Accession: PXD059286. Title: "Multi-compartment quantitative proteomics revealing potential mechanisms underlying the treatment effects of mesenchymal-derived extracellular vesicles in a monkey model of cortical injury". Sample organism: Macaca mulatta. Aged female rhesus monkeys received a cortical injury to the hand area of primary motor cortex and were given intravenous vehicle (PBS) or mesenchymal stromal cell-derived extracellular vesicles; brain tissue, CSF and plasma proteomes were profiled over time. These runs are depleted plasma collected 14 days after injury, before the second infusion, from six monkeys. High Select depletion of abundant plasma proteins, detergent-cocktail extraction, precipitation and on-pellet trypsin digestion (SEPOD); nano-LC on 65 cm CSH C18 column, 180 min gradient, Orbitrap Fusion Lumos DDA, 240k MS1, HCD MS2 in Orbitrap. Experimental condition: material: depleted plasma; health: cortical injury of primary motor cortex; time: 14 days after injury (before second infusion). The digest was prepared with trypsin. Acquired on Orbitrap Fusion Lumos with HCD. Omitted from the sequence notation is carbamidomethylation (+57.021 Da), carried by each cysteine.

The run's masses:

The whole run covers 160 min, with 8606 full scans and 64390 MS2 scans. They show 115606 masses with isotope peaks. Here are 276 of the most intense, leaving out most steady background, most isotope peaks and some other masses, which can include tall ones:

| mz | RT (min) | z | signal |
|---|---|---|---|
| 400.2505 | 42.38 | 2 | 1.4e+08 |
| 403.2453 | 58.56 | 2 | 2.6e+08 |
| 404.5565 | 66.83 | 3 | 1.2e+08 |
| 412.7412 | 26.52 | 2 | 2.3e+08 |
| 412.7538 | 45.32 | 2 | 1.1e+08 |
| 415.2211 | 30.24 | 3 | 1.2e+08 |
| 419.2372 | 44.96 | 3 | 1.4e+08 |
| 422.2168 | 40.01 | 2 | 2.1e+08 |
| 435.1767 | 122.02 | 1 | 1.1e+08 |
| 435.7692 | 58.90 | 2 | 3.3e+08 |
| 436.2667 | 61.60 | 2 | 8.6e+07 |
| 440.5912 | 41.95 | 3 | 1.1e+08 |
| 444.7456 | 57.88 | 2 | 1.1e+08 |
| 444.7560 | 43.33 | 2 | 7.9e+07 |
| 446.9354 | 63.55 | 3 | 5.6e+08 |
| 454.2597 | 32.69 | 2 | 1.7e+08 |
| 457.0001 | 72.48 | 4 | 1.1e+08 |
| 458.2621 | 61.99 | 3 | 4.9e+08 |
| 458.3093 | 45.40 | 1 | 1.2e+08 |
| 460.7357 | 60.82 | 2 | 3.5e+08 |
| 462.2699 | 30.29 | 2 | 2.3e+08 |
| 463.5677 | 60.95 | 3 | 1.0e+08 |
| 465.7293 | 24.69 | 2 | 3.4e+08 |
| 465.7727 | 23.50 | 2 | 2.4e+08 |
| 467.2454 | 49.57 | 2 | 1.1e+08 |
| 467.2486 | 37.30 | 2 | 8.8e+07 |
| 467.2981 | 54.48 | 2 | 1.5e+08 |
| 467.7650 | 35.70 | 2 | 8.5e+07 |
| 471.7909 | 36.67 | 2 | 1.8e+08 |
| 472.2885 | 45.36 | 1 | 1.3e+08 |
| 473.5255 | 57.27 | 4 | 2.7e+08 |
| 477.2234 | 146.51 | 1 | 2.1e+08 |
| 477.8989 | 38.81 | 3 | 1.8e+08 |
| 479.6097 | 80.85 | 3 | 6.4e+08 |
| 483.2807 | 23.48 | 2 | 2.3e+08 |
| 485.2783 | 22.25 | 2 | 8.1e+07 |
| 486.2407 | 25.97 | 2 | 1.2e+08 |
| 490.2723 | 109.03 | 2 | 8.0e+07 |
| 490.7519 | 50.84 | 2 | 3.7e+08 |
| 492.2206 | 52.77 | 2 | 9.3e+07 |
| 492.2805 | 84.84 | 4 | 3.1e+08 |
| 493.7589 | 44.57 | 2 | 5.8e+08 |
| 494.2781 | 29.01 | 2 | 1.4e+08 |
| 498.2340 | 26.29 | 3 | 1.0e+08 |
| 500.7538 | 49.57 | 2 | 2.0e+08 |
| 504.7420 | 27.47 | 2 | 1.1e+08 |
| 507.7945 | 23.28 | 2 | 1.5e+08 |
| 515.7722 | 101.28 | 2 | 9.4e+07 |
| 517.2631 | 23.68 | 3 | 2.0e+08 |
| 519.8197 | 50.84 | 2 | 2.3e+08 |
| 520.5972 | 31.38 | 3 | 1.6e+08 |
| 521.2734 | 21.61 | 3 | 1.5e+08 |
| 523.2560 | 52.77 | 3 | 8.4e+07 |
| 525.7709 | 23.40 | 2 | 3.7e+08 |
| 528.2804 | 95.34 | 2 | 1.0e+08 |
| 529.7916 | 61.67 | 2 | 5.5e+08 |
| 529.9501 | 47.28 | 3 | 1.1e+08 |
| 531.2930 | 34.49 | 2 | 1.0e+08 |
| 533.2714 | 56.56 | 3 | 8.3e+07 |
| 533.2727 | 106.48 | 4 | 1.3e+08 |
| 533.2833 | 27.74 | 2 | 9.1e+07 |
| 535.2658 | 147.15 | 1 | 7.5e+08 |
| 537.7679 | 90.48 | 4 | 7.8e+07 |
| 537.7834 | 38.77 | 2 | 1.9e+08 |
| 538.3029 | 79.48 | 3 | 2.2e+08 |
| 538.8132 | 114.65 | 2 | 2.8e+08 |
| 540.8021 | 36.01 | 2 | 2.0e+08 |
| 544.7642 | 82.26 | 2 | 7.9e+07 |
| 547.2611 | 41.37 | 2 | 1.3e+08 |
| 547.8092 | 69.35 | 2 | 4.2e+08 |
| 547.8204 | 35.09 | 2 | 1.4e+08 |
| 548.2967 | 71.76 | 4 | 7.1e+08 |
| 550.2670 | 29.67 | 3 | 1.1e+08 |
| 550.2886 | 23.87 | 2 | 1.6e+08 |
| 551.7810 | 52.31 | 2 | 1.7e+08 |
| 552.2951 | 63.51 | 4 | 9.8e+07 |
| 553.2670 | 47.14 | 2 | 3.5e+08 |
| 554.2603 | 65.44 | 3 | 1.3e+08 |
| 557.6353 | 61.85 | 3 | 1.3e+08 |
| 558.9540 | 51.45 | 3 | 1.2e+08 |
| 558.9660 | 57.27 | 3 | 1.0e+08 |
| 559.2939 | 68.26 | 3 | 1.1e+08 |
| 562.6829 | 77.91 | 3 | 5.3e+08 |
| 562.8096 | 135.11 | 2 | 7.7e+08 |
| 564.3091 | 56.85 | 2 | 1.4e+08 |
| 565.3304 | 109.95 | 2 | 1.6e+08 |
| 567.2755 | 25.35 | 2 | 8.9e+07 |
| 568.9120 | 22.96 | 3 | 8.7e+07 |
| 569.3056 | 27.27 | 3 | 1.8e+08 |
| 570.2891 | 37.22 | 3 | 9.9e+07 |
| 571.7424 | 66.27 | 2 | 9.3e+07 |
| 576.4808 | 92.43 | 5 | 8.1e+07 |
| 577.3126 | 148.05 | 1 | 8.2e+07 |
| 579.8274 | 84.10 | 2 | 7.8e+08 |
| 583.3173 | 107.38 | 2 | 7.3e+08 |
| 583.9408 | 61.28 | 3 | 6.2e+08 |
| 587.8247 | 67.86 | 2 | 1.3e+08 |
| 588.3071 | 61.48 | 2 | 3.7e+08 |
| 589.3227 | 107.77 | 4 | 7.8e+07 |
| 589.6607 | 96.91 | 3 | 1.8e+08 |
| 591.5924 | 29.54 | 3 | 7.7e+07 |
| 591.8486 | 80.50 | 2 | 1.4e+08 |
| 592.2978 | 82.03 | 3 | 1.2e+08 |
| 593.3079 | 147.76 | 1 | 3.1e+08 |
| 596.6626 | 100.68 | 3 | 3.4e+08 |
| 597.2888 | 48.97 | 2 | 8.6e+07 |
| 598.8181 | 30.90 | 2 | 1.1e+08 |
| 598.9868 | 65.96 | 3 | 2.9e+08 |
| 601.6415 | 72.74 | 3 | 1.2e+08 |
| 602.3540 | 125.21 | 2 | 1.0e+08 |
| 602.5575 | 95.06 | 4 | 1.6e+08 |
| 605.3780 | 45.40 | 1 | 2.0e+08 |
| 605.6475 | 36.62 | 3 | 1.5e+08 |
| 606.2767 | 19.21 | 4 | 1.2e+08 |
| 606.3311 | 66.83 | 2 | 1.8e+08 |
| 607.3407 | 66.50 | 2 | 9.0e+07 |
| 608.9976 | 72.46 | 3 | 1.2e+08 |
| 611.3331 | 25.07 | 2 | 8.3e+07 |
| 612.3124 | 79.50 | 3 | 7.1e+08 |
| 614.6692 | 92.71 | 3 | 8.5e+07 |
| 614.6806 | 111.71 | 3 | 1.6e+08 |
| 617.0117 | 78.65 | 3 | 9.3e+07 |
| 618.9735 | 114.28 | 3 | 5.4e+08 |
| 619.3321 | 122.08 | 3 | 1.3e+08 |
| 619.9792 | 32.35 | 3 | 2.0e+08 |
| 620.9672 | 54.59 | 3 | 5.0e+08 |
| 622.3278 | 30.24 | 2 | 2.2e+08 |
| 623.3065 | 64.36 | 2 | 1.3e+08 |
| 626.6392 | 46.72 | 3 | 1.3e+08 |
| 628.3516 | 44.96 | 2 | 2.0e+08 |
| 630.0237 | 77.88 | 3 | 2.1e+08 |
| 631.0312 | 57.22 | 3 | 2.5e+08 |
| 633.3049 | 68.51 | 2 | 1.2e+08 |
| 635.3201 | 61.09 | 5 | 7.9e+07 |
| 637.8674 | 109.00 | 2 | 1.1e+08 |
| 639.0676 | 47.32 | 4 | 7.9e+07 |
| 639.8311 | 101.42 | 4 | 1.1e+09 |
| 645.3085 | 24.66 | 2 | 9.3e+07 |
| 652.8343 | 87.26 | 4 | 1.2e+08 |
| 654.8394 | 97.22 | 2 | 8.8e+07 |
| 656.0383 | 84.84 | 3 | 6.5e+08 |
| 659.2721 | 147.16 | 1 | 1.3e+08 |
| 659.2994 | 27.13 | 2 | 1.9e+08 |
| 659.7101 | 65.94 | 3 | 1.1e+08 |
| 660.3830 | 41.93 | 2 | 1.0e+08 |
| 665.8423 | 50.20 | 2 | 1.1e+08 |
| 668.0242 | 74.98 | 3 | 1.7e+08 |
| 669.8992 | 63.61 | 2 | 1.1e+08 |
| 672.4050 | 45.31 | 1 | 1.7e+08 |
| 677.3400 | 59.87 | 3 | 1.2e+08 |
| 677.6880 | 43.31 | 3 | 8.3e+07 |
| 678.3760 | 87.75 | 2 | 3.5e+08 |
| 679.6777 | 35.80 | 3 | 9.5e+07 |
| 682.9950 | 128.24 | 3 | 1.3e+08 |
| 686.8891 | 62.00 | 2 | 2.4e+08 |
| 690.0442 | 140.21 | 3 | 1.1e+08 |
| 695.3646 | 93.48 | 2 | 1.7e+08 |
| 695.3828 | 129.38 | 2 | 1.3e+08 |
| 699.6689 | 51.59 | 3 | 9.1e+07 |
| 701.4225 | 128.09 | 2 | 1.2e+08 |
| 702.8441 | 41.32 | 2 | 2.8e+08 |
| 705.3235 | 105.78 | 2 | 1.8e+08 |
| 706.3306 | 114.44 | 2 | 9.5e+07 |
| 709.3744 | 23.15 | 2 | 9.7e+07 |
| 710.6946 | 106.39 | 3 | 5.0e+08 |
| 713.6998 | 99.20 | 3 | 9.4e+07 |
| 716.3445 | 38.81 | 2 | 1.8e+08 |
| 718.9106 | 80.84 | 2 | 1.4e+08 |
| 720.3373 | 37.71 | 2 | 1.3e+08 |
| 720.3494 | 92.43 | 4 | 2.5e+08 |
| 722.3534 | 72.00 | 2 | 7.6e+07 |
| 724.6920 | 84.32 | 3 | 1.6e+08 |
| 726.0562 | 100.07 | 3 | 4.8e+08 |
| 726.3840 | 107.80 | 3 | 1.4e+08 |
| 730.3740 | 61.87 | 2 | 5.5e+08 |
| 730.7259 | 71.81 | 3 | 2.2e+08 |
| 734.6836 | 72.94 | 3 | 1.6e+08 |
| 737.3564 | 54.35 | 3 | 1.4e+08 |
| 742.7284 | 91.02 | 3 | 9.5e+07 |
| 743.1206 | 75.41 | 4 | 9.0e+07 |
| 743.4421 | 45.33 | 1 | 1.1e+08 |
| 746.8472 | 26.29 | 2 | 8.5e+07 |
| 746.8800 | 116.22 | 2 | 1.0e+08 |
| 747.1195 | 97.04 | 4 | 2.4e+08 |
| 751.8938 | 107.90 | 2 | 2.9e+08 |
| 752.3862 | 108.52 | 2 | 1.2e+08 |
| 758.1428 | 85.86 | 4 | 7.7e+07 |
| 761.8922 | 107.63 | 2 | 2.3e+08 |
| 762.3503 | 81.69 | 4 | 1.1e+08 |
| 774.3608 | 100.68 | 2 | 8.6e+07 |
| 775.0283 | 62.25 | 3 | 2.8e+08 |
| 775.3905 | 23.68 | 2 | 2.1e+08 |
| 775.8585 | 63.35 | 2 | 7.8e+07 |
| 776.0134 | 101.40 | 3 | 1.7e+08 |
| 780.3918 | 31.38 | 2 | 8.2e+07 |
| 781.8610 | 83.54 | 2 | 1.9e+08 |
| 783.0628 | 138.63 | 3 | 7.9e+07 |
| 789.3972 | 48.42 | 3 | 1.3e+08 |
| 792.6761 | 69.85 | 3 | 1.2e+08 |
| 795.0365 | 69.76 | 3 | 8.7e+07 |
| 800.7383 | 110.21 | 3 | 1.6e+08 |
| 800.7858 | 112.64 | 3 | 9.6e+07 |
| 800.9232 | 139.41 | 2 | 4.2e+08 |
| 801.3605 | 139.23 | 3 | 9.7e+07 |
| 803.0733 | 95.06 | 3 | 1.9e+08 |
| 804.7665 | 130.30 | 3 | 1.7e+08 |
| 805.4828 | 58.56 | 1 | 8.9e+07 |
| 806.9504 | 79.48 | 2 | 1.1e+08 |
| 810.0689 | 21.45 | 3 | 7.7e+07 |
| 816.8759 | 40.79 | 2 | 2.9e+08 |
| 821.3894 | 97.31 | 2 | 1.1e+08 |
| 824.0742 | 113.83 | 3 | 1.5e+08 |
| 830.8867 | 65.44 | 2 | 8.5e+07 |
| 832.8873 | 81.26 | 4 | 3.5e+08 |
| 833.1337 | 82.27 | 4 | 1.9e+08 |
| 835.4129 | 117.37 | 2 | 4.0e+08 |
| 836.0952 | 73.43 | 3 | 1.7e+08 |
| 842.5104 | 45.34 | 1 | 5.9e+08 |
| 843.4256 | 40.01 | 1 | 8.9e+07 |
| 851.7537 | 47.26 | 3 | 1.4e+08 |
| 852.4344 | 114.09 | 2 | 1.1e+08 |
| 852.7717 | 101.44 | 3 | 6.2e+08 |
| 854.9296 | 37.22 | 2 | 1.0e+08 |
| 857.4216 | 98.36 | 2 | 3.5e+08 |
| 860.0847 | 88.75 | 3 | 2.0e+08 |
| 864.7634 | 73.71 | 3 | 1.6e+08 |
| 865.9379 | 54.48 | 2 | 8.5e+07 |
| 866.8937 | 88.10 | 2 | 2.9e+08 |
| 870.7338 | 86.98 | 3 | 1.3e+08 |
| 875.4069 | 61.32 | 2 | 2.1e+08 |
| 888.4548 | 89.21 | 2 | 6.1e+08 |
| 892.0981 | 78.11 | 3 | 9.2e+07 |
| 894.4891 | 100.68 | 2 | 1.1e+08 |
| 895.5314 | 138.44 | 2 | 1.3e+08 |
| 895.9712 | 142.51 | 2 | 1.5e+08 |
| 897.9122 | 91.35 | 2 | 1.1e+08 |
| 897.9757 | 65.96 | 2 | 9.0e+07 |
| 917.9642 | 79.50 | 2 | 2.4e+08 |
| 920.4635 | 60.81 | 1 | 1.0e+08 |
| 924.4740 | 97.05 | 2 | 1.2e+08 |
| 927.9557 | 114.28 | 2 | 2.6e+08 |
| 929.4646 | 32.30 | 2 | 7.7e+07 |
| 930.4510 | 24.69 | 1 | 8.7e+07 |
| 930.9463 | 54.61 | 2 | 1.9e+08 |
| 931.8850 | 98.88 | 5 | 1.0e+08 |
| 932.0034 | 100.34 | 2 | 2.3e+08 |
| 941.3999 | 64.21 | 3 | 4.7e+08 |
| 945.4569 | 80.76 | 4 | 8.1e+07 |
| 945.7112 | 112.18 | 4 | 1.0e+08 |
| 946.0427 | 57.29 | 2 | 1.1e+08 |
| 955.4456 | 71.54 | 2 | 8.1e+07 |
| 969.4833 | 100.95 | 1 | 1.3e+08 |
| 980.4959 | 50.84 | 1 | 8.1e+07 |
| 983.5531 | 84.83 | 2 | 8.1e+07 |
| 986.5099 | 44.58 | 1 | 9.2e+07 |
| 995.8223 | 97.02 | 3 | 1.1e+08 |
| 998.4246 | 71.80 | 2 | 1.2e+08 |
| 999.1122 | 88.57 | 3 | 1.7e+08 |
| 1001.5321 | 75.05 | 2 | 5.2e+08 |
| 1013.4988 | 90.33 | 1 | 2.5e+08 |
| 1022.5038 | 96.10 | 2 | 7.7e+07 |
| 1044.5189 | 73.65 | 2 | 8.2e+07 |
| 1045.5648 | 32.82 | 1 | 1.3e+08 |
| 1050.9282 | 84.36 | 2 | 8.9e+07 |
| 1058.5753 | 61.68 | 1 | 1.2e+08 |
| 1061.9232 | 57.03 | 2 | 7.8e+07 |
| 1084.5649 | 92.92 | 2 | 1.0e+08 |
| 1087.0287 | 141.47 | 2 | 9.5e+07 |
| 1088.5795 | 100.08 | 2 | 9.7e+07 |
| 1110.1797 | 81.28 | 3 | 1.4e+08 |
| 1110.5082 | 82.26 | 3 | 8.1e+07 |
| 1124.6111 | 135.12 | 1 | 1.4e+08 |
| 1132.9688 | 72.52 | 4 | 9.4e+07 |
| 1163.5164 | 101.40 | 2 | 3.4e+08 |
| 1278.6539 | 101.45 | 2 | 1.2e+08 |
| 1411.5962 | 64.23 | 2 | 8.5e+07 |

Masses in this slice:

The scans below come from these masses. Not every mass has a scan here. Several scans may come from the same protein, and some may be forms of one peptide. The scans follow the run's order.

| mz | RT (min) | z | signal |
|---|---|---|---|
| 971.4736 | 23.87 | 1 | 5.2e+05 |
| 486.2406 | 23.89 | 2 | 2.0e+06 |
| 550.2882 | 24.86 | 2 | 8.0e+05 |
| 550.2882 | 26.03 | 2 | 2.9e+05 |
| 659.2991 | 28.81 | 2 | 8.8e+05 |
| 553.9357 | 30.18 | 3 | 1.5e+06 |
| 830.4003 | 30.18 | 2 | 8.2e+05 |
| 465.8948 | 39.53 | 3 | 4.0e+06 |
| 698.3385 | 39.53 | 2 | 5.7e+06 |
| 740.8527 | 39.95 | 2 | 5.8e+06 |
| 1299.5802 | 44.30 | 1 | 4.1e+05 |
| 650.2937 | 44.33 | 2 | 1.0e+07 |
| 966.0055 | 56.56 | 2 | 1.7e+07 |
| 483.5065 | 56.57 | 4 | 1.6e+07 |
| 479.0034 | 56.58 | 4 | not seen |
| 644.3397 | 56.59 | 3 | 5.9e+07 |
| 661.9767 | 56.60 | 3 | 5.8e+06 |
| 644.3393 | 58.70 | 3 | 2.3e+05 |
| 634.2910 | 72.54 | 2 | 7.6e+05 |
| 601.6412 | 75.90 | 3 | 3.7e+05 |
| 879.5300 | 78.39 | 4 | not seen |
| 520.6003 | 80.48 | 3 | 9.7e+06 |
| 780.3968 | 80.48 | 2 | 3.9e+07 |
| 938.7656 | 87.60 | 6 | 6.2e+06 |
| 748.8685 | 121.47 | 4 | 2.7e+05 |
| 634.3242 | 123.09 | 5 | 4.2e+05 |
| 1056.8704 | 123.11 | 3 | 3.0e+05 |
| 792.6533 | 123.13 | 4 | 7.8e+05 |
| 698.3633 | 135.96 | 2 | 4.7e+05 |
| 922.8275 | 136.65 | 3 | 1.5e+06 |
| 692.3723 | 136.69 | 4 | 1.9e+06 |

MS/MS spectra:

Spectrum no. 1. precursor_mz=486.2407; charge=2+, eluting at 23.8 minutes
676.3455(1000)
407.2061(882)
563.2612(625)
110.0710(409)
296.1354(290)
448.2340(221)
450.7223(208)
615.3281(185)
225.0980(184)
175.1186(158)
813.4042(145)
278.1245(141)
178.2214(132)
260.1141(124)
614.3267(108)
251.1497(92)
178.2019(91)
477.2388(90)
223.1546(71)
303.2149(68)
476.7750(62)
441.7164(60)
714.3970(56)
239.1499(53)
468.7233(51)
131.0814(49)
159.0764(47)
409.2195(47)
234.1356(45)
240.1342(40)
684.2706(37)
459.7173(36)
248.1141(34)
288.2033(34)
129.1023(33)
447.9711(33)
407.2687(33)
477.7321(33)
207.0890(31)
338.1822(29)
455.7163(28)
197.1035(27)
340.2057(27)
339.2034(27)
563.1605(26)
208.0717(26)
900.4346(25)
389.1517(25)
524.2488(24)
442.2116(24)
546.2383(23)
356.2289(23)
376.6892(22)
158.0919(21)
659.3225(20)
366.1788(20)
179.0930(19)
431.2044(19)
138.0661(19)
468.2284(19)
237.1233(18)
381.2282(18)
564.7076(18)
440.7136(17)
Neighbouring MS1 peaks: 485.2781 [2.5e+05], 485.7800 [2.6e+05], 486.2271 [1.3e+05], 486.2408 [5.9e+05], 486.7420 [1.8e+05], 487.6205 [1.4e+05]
Proposed sequence: ASHLDCIR
Confidence in the match: 99%
Other contenders: -
Peak labels: 110.07 is imm(H); 131.08 is a2; 158.09 is y1-NH3; 159.08 is b2; 175.12 is y1; 197.10 is int. SH-CO; 207.09 is int. SH-H2O; 223.15 is int. HL-CO; 225.10 is int. SH; 251.15 is int. HL; 278.12 is b3-H2O; 288.20 is y2; 296.14 is b3; 338.18 is int. SHL; 366.18 is int. HLD; 389.15 is int. LDC; 407.21 is y6^2; 409.22 is b4; 431.20 is y3-NH3; 441.72 is y7-H2O^2; 442.21 is y7-NH3^2; 448.23 is y3; 450.72 is y7^2; 477.24 is p-H2O^2; 477.73 is p-NH3^2; 524.25 is b5; 546.24 is y4-NH3; 563.26 is y4; 659.32 is y5-NH3; 676.35 is y5; 684.27 is b6; 813.40 is y6; 900.43 is y7

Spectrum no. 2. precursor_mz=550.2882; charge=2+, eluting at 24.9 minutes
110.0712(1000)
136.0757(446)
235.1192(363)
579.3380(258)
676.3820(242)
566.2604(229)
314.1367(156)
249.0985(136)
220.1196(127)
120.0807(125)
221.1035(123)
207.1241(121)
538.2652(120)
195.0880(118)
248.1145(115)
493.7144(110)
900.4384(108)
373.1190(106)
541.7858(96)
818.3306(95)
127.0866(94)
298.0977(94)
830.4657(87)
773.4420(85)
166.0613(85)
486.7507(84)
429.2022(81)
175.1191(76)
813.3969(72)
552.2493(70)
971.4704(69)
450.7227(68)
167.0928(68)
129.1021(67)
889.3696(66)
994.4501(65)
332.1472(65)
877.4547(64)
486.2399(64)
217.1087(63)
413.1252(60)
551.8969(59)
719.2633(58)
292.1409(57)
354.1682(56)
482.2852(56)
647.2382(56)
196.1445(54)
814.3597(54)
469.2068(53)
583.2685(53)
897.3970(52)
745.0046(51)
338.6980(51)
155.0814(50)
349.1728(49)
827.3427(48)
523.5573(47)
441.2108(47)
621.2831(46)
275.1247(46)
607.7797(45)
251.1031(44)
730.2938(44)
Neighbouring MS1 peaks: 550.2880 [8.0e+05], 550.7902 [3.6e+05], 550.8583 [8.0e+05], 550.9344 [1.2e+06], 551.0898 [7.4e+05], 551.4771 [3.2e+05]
Relative to scan 1, this peptide measures about 128.09 Da heavier. Shared peaks include that scan's y1, y6, y7 and y7^2.
Proposed sequence: KASHLDCIR
Confidence in the match: 98%
Other contenders: -
Peak labels: 110.07 is imm(H); 175.12 is y1; 450.72 is y7^2; 486.24 is y8^2; 813.40 is y6; 900.44 is y7; 971.47 is y8

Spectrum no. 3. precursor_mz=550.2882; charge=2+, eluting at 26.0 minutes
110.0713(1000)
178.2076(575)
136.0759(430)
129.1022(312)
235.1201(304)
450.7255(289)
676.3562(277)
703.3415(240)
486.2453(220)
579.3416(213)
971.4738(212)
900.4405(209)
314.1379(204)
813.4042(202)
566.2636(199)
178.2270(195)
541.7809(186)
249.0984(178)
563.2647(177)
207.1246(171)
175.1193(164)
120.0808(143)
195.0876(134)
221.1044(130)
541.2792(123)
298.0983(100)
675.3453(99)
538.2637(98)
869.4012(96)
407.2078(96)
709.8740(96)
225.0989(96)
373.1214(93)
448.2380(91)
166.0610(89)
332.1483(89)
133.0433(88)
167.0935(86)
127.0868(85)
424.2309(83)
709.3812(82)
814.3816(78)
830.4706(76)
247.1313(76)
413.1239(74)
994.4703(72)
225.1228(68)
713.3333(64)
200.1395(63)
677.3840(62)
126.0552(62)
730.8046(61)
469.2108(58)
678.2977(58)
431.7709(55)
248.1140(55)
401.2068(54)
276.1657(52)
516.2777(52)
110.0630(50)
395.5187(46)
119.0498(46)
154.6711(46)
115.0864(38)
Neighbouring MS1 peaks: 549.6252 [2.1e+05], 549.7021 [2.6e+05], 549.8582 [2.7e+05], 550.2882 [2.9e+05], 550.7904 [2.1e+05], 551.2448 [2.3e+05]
The same precursor as scan 2. The peaks in common include that scan's y1, y6, y7, y7^2, y8 and y8^2.
Proposed sequence: KASHLDCIR
Confidence in the match: 99%
Other contenders: -
Peak labels: 110.07 is imm(H); 133.04 is imm(C(cam)); 175.12 is y1; 200.14 is b2; 407.21 is y6^2; 424.23 is b4; 448.24 is y3; 450.73 is y7^2; 486.25 is y8^2; 541.28 is p-H2O^2; 541.78 is p-NH3^2; 563.26 is y4; 676.36 is y5; 813.40 is y6; 900.44 is y7; 971.47 is y8

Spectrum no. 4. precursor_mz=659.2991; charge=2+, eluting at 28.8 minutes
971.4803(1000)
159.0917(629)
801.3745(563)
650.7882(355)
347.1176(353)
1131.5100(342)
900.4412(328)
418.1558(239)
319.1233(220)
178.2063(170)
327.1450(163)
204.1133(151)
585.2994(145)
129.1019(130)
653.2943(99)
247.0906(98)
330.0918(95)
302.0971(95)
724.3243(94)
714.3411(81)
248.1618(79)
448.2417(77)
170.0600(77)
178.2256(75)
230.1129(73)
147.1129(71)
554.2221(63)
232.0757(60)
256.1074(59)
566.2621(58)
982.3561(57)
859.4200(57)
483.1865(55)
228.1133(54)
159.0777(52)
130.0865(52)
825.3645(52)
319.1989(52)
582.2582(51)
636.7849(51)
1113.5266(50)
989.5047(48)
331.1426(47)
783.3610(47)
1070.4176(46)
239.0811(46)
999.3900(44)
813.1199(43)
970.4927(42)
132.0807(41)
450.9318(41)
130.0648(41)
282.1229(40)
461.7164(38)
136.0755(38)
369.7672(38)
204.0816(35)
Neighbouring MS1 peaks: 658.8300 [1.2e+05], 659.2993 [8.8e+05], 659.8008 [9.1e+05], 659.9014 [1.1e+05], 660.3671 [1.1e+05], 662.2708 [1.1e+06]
Proposed sequence: WCAVSEHEATK
Confidence in the match: 99%
Other contenders: -
Peak labels: 129.10 is y1-H2O; 130.09 is y1-NH3; 147.11 is y1; 159.09 is imm(W); 204.08 is int. CA-CO; 232.08 is int. CA; 248.16 is y2; 319.12 is a2; 319.20 is y3; 331.14 is int. CAV; 347.12 is b2; 418.16 is b3; 448.24 is y4; 483.19 is int. SEHE; 566.26 is y10^2; 585.30 is y5; 650.79 is p-NH3^2; 714.34 is y6; 783.36 is y7-H2O; 801.37 is y7; 900.44 is y8; 971.48 is y9; 999.39 is b8; 1131.51 is y10

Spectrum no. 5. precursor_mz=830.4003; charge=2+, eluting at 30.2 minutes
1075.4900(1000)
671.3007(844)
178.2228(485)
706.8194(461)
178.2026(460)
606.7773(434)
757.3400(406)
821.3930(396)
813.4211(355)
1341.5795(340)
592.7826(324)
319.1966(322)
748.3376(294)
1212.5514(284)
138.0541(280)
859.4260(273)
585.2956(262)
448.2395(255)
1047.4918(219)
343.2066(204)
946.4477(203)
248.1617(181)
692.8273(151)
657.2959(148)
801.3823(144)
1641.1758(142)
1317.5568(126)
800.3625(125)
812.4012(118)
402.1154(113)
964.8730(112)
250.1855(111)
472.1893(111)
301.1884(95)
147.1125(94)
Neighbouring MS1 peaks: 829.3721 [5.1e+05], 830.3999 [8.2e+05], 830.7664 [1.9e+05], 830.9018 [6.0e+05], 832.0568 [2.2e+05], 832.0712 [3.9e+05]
Compared with scan 4, the neutral mass is about 342.20 Da heavier. Shared peaks include scan 4's y1, y2, y3, y4, y5 and y7. Moved by the same mass: that scan's b8 to 1341.58 (b11 here).
Proposed sequence: SVRWCAVSEHEATK
Confidence in the match: 99%
Other contenders: -
Peak labels: 147.11 is y1; 248.16 is y2; 301.19 is y3-H2O; 319.20 is y3; 343.21 is b3; 448.24 is y4; 585.30 is y5; 606.78 is b10^2; 671.30 is b11^2; 706.82 is b12^2; 748.34 is b13-H2O^2; 757.34 is b13^2; 801.38 is y7; 821.39 is p-H2O^2; 859.43 is b7; 946.45 is b8; 1047.49 is a9; 1075.49 is b9; 1212.55 is b10; 1317.56 is y11; 1341.58 is b11

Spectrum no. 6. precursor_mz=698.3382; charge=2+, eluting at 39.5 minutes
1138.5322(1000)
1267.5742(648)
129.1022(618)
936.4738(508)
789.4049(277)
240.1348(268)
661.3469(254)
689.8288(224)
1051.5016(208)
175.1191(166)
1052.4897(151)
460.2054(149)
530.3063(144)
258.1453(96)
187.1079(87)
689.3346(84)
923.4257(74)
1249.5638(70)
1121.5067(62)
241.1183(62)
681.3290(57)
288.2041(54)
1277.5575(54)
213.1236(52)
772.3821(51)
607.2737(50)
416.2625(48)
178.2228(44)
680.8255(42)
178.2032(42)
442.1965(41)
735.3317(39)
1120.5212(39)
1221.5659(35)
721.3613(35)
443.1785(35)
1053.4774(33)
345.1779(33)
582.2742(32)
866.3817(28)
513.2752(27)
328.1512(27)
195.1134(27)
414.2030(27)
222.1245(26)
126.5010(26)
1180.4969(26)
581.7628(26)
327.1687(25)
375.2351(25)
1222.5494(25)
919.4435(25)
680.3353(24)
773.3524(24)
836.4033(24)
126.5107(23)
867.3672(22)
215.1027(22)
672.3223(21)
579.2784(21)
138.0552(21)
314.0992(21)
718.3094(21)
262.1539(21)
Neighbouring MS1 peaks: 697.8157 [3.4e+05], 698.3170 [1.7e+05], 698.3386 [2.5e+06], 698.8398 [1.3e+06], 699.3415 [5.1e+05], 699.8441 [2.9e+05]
Proposed sequence: unidentified

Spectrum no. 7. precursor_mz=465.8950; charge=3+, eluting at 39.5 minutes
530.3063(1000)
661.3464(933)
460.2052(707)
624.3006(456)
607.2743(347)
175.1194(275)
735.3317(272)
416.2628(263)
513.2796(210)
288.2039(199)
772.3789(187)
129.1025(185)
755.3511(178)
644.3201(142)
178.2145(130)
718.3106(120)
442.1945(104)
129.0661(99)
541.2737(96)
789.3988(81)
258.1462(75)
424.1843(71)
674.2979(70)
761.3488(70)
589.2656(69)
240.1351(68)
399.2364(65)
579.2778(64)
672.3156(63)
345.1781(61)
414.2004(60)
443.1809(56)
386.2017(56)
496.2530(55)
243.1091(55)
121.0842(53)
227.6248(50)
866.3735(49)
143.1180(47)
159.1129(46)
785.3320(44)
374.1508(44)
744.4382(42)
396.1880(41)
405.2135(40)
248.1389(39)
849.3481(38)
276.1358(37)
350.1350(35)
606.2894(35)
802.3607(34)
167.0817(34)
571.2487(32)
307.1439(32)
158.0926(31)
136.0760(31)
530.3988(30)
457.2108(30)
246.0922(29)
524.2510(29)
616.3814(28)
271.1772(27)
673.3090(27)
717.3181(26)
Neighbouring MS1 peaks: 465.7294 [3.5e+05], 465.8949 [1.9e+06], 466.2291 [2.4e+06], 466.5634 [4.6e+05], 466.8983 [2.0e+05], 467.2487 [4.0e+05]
Proposed sequence: unknown

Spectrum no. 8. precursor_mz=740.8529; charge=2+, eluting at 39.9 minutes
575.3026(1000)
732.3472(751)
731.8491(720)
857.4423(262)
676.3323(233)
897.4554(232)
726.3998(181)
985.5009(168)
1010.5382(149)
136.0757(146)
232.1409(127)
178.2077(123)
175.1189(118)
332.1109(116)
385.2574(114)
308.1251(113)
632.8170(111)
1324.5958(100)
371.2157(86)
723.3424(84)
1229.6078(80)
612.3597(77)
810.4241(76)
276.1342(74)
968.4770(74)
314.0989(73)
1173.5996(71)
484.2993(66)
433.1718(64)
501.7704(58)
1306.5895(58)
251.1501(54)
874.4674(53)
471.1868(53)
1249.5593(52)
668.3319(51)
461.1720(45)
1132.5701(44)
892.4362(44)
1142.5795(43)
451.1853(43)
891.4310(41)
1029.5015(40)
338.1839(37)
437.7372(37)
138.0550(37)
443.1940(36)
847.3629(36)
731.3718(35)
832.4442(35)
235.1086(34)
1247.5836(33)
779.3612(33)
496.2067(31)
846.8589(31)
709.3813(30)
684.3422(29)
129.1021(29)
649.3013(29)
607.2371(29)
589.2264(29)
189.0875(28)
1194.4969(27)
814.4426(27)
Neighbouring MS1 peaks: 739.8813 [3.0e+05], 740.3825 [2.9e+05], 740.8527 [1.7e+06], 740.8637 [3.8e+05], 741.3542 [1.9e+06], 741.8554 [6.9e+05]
Proposed sequence: no peptide assigned

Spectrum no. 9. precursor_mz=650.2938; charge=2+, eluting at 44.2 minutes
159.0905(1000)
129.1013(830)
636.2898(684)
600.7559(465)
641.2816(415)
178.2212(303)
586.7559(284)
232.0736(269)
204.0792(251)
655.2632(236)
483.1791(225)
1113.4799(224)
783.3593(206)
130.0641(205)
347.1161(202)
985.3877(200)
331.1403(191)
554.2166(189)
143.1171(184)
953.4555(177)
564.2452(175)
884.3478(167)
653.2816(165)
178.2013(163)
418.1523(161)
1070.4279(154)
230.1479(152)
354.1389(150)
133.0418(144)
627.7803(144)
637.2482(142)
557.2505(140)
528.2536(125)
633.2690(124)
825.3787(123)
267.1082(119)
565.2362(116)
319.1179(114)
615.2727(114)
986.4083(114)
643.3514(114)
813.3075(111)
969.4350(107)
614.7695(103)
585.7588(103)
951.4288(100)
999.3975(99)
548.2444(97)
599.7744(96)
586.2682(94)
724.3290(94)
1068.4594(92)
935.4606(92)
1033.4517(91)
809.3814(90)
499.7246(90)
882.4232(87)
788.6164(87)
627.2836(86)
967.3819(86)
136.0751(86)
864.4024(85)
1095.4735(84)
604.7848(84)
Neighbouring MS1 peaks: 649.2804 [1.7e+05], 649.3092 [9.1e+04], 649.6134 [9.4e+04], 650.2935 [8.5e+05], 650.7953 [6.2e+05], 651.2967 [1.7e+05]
Against scan 4, this peptide measures about 18.01 Da lighter. Shared peaks include scan 4's b2, b3 and b8. Moved by the same mass: that scan's y2 to 230.15, y7 to 783.36, y8 to 882.42, y9 to 953.46, y10 to 1113.48.
Proposed sequence: WCAVSEHEAT(-h2o)K
Confidence in the match: 85%
Other contenders: -
Peak labels: 129.10 is y1-H2O; 133.04 is imm(C(cam)); 159.09 is imm(W); 230.15 is y2; 319.12 is a2; 331.14 is int. CAV; 347.12 is b2; 354.14 is int. SEH; 418.15 is b3; 483.18 is int. SEHE; 548.24 is y10-H2O^2; 557.25 is y10^2; 641.28 is p-H2O^2; 783.36 is y7; 864.40 is y8-H2O; 882.42 is y8; 935.46 is y9-H2O; 953.46 is y9; 999.40 is b8; 1070.43 is b9; 1095.47 is y10-H2O; 1113.48 is y10

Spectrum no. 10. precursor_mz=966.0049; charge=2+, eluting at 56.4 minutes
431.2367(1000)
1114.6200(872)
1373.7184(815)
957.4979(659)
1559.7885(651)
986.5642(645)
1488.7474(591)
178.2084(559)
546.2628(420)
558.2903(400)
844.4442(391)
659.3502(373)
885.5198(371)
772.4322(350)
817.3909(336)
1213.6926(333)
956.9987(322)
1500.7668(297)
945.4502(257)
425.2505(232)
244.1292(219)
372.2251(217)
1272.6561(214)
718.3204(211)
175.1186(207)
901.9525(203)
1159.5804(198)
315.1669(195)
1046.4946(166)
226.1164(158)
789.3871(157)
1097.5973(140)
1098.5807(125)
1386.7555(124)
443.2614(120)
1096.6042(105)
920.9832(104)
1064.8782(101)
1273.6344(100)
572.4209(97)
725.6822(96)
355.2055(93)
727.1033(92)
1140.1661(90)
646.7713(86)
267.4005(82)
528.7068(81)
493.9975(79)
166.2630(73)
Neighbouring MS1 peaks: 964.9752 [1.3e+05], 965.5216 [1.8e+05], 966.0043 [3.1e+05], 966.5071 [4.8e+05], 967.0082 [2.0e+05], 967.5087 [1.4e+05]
Proposed sequence: KDKADCVQTLLLDQQR
Confidence in the match: 99%
Other contenders: -
Peak labels: 175.12 is y1; 226.12 is b2-H2O; 244.13 is b2; 315.17 is int. DKA; 372.23 is b3; 425.25 is b4-H2O; 431.24 is y3; 443.26 is b4; 546.26 is y4; 558.29 is b5; 659.35 is y5; 718.32 is b6; 772.43 is y6; 817.39 is b7; 844.44 is y14^2; 885.52 is y7; 901.95 is y15^2; 945.45 is b8; 957.00 is p-H2O^2; 957.50 is p-NH3^2; 986.56 is y8; 1046.49 is b9; 1096.60 is y9-H2O; 1097.60 is y9-NH3; 1114.62 is y9; 1159.58 is b10; 1213.69 is y10; 1272.66 is b11; 1373.72 is y11; 1488.75 is y12; 1500.77 is b13; 1559.79 is y13

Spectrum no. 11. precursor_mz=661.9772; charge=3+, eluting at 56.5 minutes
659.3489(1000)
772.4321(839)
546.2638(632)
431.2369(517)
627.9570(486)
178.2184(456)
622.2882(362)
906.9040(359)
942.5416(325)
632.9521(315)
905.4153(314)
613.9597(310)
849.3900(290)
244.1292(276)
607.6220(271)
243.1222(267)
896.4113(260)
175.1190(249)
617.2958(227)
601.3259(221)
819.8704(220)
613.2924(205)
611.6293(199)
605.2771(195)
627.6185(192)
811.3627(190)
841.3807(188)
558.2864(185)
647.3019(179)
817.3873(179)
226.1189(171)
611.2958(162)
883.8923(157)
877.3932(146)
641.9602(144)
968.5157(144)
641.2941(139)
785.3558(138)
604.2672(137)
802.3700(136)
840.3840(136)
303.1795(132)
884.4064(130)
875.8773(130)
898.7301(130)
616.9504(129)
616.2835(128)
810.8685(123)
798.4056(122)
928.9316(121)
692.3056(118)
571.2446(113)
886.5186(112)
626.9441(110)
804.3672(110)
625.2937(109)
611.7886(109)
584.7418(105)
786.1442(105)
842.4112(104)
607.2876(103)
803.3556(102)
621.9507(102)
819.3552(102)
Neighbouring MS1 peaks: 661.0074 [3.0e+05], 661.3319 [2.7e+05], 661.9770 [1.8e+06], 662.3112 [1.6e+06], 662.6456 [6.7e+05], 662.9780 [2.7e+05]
Proposed sequence: not identified

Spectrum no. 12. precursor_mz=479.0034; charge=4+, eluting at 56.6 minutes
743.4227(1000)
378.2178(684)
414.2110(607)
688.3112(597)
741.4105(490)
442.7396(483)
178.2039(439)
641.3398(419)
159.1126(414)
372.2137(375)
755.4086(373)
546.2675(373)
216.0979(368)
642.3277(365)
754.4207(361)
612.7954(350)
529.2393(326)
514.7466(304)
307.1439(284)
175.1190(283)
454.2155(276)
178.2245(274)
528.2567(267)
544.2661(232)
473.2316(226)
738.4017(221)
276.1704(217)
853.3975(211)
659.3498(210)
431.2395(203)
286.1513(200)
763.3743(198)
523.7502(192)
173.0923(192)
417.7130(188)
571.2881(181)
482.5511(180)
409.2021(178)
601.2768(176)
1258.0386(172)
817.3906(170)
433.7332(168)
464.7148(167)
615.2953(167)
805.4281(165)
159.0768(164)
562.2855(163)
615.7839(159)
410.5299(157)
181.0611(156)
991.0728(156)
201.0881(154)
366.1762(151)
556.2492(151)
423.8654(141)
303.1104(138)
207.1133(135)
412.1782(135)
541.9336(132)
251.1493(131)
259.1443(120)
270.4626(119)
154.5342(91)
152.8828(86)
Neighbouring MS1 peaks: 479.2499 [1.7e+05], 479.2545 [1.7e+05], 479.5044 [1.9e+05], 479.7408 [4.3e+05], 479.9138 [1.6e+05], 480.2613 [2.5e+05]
Proposed sequence: none found

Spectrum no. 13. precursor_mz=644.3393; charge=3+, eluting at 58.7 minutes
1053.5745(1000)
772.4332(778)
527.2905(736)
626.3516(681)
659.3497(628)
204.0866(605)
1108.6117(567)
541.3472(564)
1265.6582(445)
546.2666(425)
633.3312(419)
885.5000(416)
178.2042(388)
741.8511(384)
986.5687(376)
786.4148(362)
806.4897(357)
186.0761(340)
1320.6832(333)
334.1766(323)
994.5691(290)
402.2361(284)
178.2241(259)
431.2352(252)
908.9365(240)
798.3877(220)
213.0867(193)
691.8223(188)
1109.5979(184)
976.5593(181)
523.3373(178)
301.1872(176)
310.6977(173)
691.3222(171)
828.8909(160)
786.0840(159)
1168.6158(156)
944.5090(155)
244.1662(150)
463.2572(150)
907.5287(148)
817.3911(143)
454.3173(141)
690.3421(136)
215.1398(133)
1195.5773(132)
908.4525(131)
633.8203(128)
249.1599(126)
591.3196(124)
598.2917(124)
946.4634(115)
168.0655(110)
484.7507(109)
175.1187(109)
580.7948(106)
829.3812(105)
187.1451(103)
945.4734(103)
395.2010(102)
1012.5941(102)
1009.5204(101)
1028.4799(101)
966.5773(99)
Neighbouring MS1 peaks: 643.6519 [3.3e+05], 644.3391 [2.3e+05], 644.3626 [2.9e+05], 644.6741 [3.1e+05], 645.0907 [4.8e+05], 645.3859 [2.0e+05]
The same neutral mass as scan 10, in a different charge state, but 2 min later. The peaks in common include scan 10's b7, y1, y3, y4, y5, y6 and y8.
Proposed sequence: KDKADCVQTLLLDQQR
Confidence in the match: 99%
Other contenders: -
Peak labels: 175.12 is y1; 431.24 is y3; 546.27 is y4; 659.35 is y5; 772.43 is y6; 817.39 is b7; 986.57 is y8; 1028.48 is b9-H2O

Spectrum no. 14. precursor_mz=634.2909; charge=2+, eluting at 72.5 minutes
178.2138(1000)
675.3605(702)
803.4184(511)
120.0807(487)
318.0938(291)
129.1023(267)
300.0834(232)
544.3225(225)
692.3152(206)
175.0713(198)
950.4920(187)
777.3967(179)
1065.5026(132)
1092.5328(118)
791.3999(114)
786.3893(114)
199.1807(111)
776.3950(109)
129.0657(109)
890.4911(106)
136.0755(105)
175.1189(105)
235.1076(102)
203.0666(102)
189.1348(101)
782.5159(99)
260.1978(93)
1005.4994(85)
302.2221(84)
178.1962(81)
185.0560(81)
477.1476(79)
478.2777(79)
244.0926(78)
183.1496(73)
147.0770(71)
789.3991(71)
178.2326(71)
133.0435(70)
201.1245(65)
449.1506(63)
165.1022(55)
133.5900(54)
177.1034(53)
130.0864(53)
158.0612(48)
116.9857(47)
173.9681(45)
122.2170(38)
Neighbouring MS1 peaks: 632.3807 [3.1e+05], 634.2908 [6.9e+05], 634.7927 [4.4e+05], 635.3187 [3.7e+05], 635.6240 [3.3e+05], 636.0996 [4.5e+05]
Proposed sequence: DSDFQMNQLR(me)
Confidence in the match: 85%
Other contenders: -
Peak labels: 120.08 is imm(F); 175.07 is a2; 185.06 is b2-H2O; 189.13 is y1; 203.07 is b2; 300.08 is b3-H2O; 302.22 is y2; 318.09 is b3; 544.32 is y4; 675.36 is y5; 786.39 is y6-NH3; 803.42 is y6; 950.49 is y7; 1065.50 is y8

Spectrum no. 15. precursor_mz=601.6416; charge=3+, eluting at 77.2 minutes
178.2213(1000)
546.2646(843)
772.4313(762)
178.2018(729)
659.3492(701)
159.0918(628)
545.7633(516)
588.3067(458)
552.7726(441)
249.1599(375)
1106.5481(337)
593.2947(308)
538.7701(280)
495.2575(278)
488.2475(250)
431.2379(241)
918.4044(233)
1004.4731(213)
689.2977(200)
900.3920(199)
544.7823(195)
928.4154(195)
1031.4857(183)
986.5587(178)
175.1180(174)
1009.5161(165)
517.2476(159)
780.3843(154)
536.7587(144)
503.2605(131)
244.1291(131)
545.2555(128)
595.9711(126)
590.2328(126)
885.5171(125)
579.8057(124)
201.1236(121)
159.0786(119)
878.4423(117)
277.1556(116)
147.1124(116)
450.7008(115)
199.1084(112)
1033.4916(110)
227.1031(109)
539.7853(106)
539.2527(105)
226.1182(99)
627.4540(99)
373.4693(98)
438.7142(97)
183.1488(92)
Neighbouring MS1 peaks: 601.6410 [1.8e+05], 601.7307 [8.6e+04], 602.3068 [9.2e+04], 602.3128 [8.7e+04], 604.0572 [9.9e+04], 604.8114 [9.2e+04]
Compared with scan 10, the neutral mass is about 128.09 Da lighter. Recurring here: scan 10's y1, y3, y4, y5, y6, y7 and y8. Moved by the same mass: that scan's b3 to 244.13 (b2 here), b6 to 590.23 (b5 here), b7 to 689.30 (b6 here), b9 to 918.40 (b8 here), b10 to 1031.49 (b9 here).
Proposed sequence: DKADCVQTLLLDQQR
Confidence in the match: 99%
Other contenders: -
Peak labels: 175.12 is y1; 226.12 is b2-H2O; 227.10 is b2-NH3; 244.13 is b2; 431.24 is y3; 450.70 is b8-H2O^2; 546.26 is y4; 590.23 is b5; 595.97 is p-NH3^3; 659.35 is y5; 689.30 is b6; 772.43 is y6; 780.38 is y13^2; 885.52 is y7; 900.39 is b8-H2O; 918.40 is b8; 986.56 is y8; 1031.49 is b9

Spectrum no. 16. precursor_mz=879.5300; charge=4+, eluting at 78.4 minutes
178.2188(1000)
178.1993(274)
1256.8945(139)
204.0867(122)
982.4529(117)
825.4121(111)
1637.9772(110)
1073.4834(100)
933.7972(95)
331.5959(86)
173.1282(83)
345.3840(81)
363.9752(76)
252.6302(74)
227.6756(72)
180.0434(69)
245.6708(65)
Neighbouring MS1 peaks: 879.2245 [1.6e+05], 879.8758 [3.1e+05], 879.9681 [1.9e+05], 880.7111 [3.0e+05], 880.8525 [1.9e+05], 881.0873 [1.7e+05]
Proposed sequence: no confident match

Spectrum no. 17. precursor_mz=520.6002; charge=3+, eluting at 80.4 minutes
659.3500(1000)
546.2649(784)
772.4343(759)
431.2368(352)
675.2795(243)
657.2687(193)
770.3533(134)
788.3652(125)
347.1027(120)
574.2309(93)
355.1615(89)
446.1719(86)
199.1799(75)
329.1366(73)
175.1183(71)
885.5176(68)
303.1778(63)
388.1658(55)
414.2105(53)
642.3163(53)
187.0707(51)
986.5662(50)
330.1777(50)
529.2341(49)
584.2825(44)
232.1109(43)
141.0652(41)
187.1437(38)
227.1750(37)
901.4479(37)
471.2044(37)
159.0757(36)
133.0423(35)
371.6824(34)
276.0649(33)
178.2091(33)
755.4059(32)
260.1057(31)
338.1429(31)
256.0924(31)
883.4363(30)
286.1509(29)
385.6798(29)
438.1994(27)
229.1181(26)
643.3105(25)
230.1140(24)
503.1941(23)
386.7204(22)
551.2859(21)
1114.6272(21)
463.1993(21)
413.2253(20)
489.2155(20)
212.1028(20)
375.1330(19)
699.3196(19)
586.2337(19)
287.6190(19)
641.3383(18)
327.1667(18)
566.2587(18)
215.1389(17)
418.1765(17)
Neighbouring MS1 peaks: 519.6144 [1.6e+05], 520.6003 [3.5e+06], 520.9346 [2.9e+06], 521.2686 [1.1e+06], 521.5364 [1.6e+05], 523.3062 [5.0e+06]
Against scan 15, this peptide measures about 243.12 Da lighter. The peaks in common include scan 15's y1, y3, y4, y5, y6, y7 and y8. Shifted by that mass: that scan's b5 to 347.10 (b3 here), b6 to 446.17 (b4 here), b8 to 675.28 (b6 here), b9 to 788.37 (b7 here).
Proposed sequence: ADCVQTLLLDQQR
Confidence in the match: 99%
Other contenders: -
Peak labels: 133.04 is imm(C(cam)); 159.08 is a2; 175.12 is y1; 187.07 is b2; 187.14 is int. TL-CO; 199.18 is int. LL-CO; 212.10 is int. QT-H2O; 215.14 is int. TL; 227.18 is int. LL; 229.12 is int. LD; 230.11 is int. QT; 232.11 is int. CV-CO; 260.11 is int. CV; 276.06 is int. DC; 286.15 is y2-NH3; 303.18 is y2; 330.18 is y5^2; 347.10 is b3; 375.13 is int. DCV; 386.72 is y6^2; 388.17 is int. CVQ; 413.23 is y3-H2O; 414.21 is y3-NH3; 418.18 is a4; 431.24 is y3; 446.17 is b4; 489.22 is int. CVQT; 503.19 is int. DCVQ; 529.23 is y4-NH3; 546.26 is y4; 574.23 is b5; 641.34 is y5-H2O; 642.32 is y5-NH3; 657.27 is b6-H2O; 659.35 is y5; 675.28 is b6; 755.41 is y6-NH3; 770.35 is b7-H2O; 772.43 is y6; 788.37 is b7; 883.44 is b8-H2O; 885.52 is y7; 901.45 is b8; 986.57 is y8; 1114.63 is y9

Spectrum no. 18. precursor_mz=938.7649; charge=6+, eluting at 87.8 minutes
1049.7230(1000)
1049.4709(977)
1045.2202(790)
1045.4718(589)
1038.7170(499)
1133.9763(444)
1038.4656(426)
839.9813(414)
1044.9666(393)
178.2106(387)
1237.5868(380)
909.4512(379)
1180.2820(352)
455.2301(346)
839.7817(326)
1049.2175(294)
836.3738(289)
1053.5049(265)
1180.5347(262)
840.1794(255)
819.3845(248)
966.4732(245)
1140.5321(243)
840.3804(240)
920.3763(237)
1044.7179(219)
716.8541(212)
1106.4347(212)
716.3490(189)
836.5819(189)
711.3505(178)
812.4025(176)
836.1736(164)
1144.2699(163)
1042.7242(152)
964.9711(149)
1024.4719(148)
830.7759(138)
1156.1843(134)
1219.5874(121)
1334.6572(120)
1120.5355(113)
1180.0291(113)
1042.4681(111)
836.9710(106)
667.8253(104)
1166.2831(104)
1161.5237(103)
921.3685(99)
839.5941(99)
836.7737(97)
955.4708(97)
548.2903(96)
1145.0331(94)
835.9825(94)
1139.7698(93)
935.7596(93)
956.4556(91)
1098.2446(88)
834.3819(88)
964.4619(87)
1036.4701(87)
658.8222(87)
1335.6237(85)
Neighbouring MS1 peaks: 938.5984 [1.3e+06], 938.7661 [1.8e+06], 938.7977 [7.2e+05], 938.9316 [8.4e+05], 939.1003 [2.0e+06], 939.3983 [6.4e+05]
Proposed sequence: no confident match

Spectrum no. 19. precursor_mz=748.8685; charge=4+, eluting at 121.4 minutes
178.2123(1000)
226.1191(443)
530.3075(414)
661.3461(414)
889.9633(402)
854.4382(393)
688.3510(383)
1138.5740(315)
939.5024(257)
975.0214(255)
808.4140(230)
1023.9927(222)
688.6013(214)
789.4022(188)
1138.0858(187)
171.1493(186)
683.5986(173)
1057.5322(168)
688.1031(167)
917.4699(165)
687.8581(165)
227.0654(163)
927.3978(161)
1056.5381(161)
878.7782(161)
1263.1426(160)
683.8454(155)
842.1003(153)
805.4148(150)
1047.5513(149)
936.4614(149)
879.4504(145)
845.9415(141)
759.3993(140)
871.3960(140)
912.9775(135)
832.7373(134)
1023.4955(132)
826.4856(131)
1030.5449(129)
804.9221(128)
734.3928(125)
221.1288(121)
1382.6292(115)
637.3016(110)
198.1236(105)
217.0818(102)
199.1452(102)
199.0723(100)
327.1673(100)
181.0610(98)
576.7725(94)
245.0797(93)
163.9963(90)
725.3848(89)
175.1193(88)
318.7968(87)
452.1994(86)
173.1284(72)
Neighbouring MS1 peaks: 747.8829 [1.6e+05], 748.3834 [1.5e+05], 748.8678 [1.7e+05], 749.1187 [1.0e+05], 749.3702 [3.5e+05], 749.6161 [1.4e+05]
Proposed sequence: EDPQTFYYAVAVVKKDSDFQMNQLR
Confidence in the match: 99%
Other contenders: -
Peak labels: 175.12 is y1; 217.08 is a2; 227.07 is b2-H2O; 245.08 is b2; 327.17 is int. PQT; 530.31 is y4; 637.30 is int. PQTFY; 661.35 is y5; 789.40 is y6; 804.92 is y13^2; 845.94 is y14-NH3^2; 854.44 is y14^2; 889.96 is y15^2; 936.46 is y7; 939.50 is y16^2; 975.02 is y17^2; 1047.55 is y18-H2O^2; 1056.54 is y18^2; 1138.09 is y19^2

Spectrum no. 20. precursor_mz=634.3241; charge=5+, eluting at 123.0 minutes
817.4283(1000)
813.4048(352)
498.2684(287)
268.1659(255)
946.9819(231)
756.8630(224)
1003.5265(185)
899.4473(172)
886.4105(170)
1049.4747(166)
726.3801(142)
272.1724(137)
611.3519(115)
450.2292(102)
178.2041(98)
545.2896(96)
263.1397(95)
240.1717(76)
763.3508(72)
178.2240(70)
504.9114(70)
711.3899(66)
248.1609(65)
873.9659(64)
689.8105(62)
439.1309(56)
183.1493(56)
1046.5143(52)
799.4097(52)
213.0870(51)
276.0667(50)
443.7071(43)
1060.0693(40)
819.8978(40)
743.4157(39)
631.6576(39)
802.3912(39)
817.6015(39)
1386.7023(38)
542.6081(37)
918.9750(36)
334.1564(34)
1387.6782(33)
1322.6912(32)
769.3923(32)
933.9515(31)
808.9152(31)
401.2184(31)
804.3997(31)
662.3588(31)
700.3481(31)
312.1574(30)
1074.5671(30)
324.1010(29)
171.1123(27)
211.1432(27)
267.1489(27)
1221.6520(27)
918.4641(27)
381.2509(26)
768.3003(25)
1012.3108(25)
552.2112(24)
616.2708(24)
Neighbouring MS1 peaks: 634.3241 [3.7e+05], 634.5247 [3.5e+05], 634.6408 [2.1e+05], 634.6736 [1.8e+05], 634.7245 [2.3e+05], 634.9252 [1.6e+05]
Proposed sequence: KSCHTGLGRSAGWNIPIGLLYCDLPEPR
Confidence in the match: 90%
Other contenders: -
Peak labels: 171.11 is int. GL; 183.15 is int. IP-CO; 211.14 is int. IP; 268.17 is int. PIG; 272.17 is y2; 276.07 is int. CD; 324.10 is int. YC; 381.25 is int. IPIG; 401.22 is y3; 439.13 is int. YCD; 443.71 is y7^2; 498.27 is y4; 504.91 is b14^3; 542.61 is b15^3; 552.21 is int. LYCD; 611.35 is y5; 631.66 is b18^3; 726.38 is y6; 756.86 is b14^2; 804.40 is b15-H2O^2; 813.40 is b15^2; 886.41 is y7; 918.46 is b17^2; 946.98 is b18^2; 1003.53 is b19^2; 1049.47 is y8; 1060.07 is b20^2

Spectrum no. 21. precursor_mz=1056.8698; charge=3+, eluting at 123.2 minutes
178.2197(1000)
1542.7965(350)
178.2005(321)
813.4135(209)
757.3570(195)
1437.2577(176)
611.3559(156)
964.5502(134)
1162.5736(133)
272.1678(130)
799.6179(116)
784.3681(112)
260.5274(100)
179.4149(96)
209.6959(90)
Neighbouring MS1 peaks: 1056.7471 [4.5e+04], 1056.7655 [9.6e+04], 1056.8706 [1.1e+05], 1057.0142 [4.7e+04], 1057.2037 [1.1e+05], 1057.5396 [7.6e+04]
Proposed sequence: KSCHTGLGRSAGWNIPIGLLYCDLPEPR selected as M+1
Confidence in the match: 60%
Other contenders: -
Peak labels: 272.17 is y2; 611.36 is y5; 784.37 is b7; 813.41 is b15^2; 1162.57 is y9; 1542.80 is y13

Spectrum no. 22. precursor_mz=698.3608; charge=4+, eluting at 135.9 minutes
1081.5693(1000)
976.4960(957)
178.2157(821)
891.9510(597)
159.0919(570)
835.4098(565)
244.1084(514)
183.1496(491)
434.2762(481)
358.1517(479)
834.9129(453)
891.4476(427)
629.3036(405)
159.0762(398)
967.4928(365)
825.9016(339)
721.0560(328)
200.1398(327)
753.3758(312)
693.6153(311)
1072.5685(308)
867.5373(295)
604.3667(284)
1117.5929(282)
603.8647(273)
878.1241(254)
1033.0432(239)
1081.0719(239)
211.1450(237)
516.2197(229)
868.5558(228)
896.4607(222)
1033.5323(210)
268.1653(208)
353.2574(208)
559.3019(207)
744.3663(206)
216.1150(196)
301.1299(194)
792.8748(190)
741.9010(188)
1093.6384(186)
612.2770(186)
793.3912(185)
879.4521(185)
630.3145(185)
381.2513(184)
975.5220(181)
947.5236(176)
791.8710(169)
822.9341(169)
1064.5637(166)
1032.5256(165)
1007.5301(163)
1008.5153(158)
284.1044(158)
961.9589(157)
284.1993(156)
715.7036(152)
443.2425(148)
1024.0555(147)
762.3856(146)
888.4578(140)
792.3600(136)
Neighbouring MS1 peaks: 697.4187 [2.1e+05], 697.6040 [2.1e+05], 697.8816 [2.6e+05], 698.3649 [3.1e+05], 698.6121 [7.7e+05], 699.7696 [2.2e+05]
Proposed sequence: SAGWNIPIGLLYCDLPEPRKPLEK and an aluminium ion in place of three protons (+23.958 Da), position not fixed by the fragments
Confidence in the match: 40%
Other contenders: -
Peak labels: 159.08 is b2; 159.09 is imm(W); 183.15 is int. IP-CO; 211.15 is int. IP; 216.12 is int. GW-CO; 244.11 is int. GW; 268.17 is int. PIG; 284.20 is int. IGL; 301.13 is int. WN; 358.15 is int. GWN; 381.25 is int. IPIG; 434.28 is y7^2; 516.22 is b5; 559.30 is y9^2; 612.28 is b6-NH3; 629.30 is b6; 744.37 is y12-H2O^2; 753.38 is y12^2; 825.90 is y13-H2O^2; 834.91 is y13^2; 835.41 is y13^2 M+1; 867.54 is y7; 878.12 is y22^3; 879.45 is b9-NH3; 891.45 is y14^2; 891.95 is y14^2 M+1; 896.46 is b9; 967.49 is y16-H2O^2; 976.50 is y16^2; 1033.04 is y17^2; 1072.57 is y18-H2O^2; 1081.57 is y18^2; 1117.59 is y9

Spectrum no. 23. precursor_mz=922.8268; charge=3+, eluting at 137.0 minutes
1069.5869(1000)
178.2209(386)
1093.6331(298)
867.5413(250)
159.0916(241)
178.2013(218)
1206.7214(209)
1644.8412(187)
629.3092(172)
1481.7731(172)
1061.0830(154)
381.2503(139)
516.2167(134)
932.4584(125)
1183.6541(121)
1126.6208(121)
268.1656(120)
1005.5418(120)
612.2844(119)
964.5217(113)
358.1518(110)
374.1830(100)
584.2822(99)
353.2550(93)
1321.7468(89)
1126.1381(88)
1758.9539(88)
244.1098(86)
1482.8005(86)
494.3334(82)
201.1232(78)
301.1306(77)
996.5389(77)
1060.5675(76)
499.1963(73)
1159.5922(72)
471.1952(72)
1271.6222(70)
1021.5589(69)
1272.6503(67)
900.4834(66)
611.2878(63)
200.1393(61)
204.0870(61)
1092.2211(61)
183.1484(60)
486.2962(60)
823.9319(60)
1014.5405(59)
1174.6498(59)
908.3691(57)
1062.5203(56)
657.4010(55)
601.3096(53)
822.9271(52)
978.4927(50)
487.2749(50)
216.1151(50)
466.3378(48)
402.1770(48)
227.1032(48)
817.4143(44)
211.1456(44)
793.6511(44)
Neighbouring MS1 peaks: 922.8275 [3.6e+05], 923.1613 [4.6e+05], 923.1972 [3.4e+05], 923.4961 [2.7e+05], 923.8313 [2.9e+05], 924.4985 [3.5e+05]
Proposed sequence: SAGWNIPIGLLYCDLPEPRKPLEK
Confidence in the match: 90%
Other contenders: -
Peak labels: 159.09 is imm(W); 183.15 is int. IP-CO; 211.15 is int. IP; 216.12 is int. GW-CO; 227.10 is int. PE; 244.11 is int. GW; 268.17 is int. PIG; 301.13 is int. WN; 358.15 is int. GWN; 374.18 is a4; 381.25 is int. IPIG; 402.18 is b4; 486.30 is y4; 494.33 is int. PIGLL; 499.20 is b5-NH3; 516.22 is b5; 601.31 is a6; 611.29 is b6-H2O; 612.28 is b6-NH3; 629.31 is b6; 657.40 is int. PIGLLY; 822.93 is y13^2; 867.54 is y7; 964.52 is y16^2; 1060.57 is y18-H2O^2; 1061.08 is y18-NH3^2; 1069.59 is y18^2; 1093.63 is y9; 1126.14 is y19^2; 1174.65 is y20-NH3^2; 1206.72 is y10; 1321.75 is y11; 1481.77 is y12; 1644.84 is y13

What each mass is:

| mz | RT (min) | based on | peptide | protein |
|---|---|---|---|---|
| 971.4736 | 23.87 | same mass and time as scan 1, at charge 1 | ASHLDCIR | Serotransferrin (A0A5K1UJL3) |
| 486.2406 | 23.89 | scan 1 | ASHLDCIR | Serotransferrin (A0A5K1UJL3) |
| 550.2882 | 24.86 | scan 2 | KASHLDCIR | Serotransferrin (A0A5K1UJL3) |
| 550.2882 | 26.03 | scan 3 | KASHLDCIR | Serotransferrin (A0A5K1UJL3) |
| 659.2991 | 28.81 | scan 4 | WCAVSEHEATK | Serotransferrin (A0A5K1UJL3) |
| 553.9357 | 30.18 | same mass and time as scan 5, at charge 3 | SVRWCAVSEHEATK | Serotransferrin (A0A5K1UJL3) |
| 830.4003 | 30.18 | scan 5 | SVRWCAVSEHEATK | Serotransferrin (A0A5K1UJL3) |
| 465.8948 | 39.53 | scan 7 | unknown | - |
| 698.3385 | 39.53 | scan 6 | unknown | - |
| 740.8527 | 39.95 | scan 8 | unknown | - |
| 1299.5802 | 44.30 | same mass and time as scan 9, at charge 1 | WCAVSEHEAT(-h2o)K | Serotransferrin (A0A5K1UJL3) |
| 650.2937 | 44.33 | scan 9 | WCAVSEHEAT(-h2o)K | Serotransferrin (A0A5K1UJL3) |
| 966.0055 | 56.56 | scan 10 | KDKADCVQTLLLDQQR | a variant or close relative of Serotransferrin (A0A5K1UJL3) |
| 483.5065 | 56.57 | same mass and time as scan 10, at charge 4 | KDKADCVQTLLLDQQR | a variant or close relative of Serotransferrin (A0A5K1UJL3) |
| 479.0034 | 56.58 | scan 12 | unknown | - |
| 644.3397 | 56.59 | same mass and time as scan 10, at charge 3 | KDKADCVQTLLLDQQR | a variant or close relative of Serotransferrin (A0A5K1UJL3) |
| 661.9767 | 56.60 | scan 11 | unknown | - |
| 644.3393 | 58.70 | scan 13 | KDKADCVQTLLLDQQR | a variant or close relative of Serotransferrin (A0A5K1UJL3) |
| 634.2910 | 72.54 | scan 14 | DSDFQMNQLR(me) | Serotransferrin (A0A5K1UJL3) |
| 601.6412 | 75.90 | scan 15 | DKADCVQTLLLDQQR | a variant or close relative of Serotransferrin (A0A5K1UJL3) |
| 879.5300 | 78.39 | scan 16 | unknown | - |
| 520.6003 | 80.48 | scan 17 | ADCVQTLLLDQQR | a variant or close relative of Serotransferrin (A0A5K1UJL3) |
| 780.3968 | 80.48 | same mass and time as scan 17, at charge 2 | ADCVQTLLLDQQR | a variant or close relative of Serotransferrin (A0A5K1UJL3) |
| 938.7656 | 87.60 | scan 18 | unknown | - |
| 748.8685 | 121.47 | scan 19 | EDPQTFYYAVAVVKKDSDFQMNQLR | Serotransferrin (A0A5K1UJL3) |
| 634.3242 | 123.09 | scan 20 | KSCHTGLGRSAGWNIPIGLLYCDLPEPR | Serotransferrin (A0A5K1UJL3) |
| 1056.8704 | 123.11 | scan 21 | KSCHTGLGRSAGWNIPIGLLYCDLPEPR selected as M+1 (uncertain) | Serotransferrin (A0A5K1UJL3), if the peptide is right |
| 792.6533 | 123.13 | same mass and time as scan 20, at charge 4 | KSCHTGLGRSAGWNIPIGLLYCDLPEPR | Serotransferrin (A0A5K1UJL3) |
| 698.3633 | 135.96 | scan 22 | SAGWNIPIGLLYCDLPEPRKPLEK, carrying an aluminium ion in place of three protons (+23.958 Da) at an undetermined site (only a guess) | Serotransferrin (A0A5K1UJL3), if the peptide is right |
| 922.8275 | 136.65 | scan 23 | SAGWNIPIGLLYCDLPEPRKPLEK | Serotransferrin (A0A5K1UJL3) |
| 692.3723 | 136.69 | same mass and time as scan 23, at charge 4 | SAGWNIPIGLLYCDLPEPRKPLEK | Serotransferrin (A0A5K1UJL3) |

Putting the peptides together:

- Scans 1, 2, 3, 4, 5, 9, 10, 13, 14, 15, 17, 19, 20 and 23: 11 peptides of Serotransferrin (TF, A0A5K1UJL3) or of its close relatives. Scans 21 and 22 may belong here too.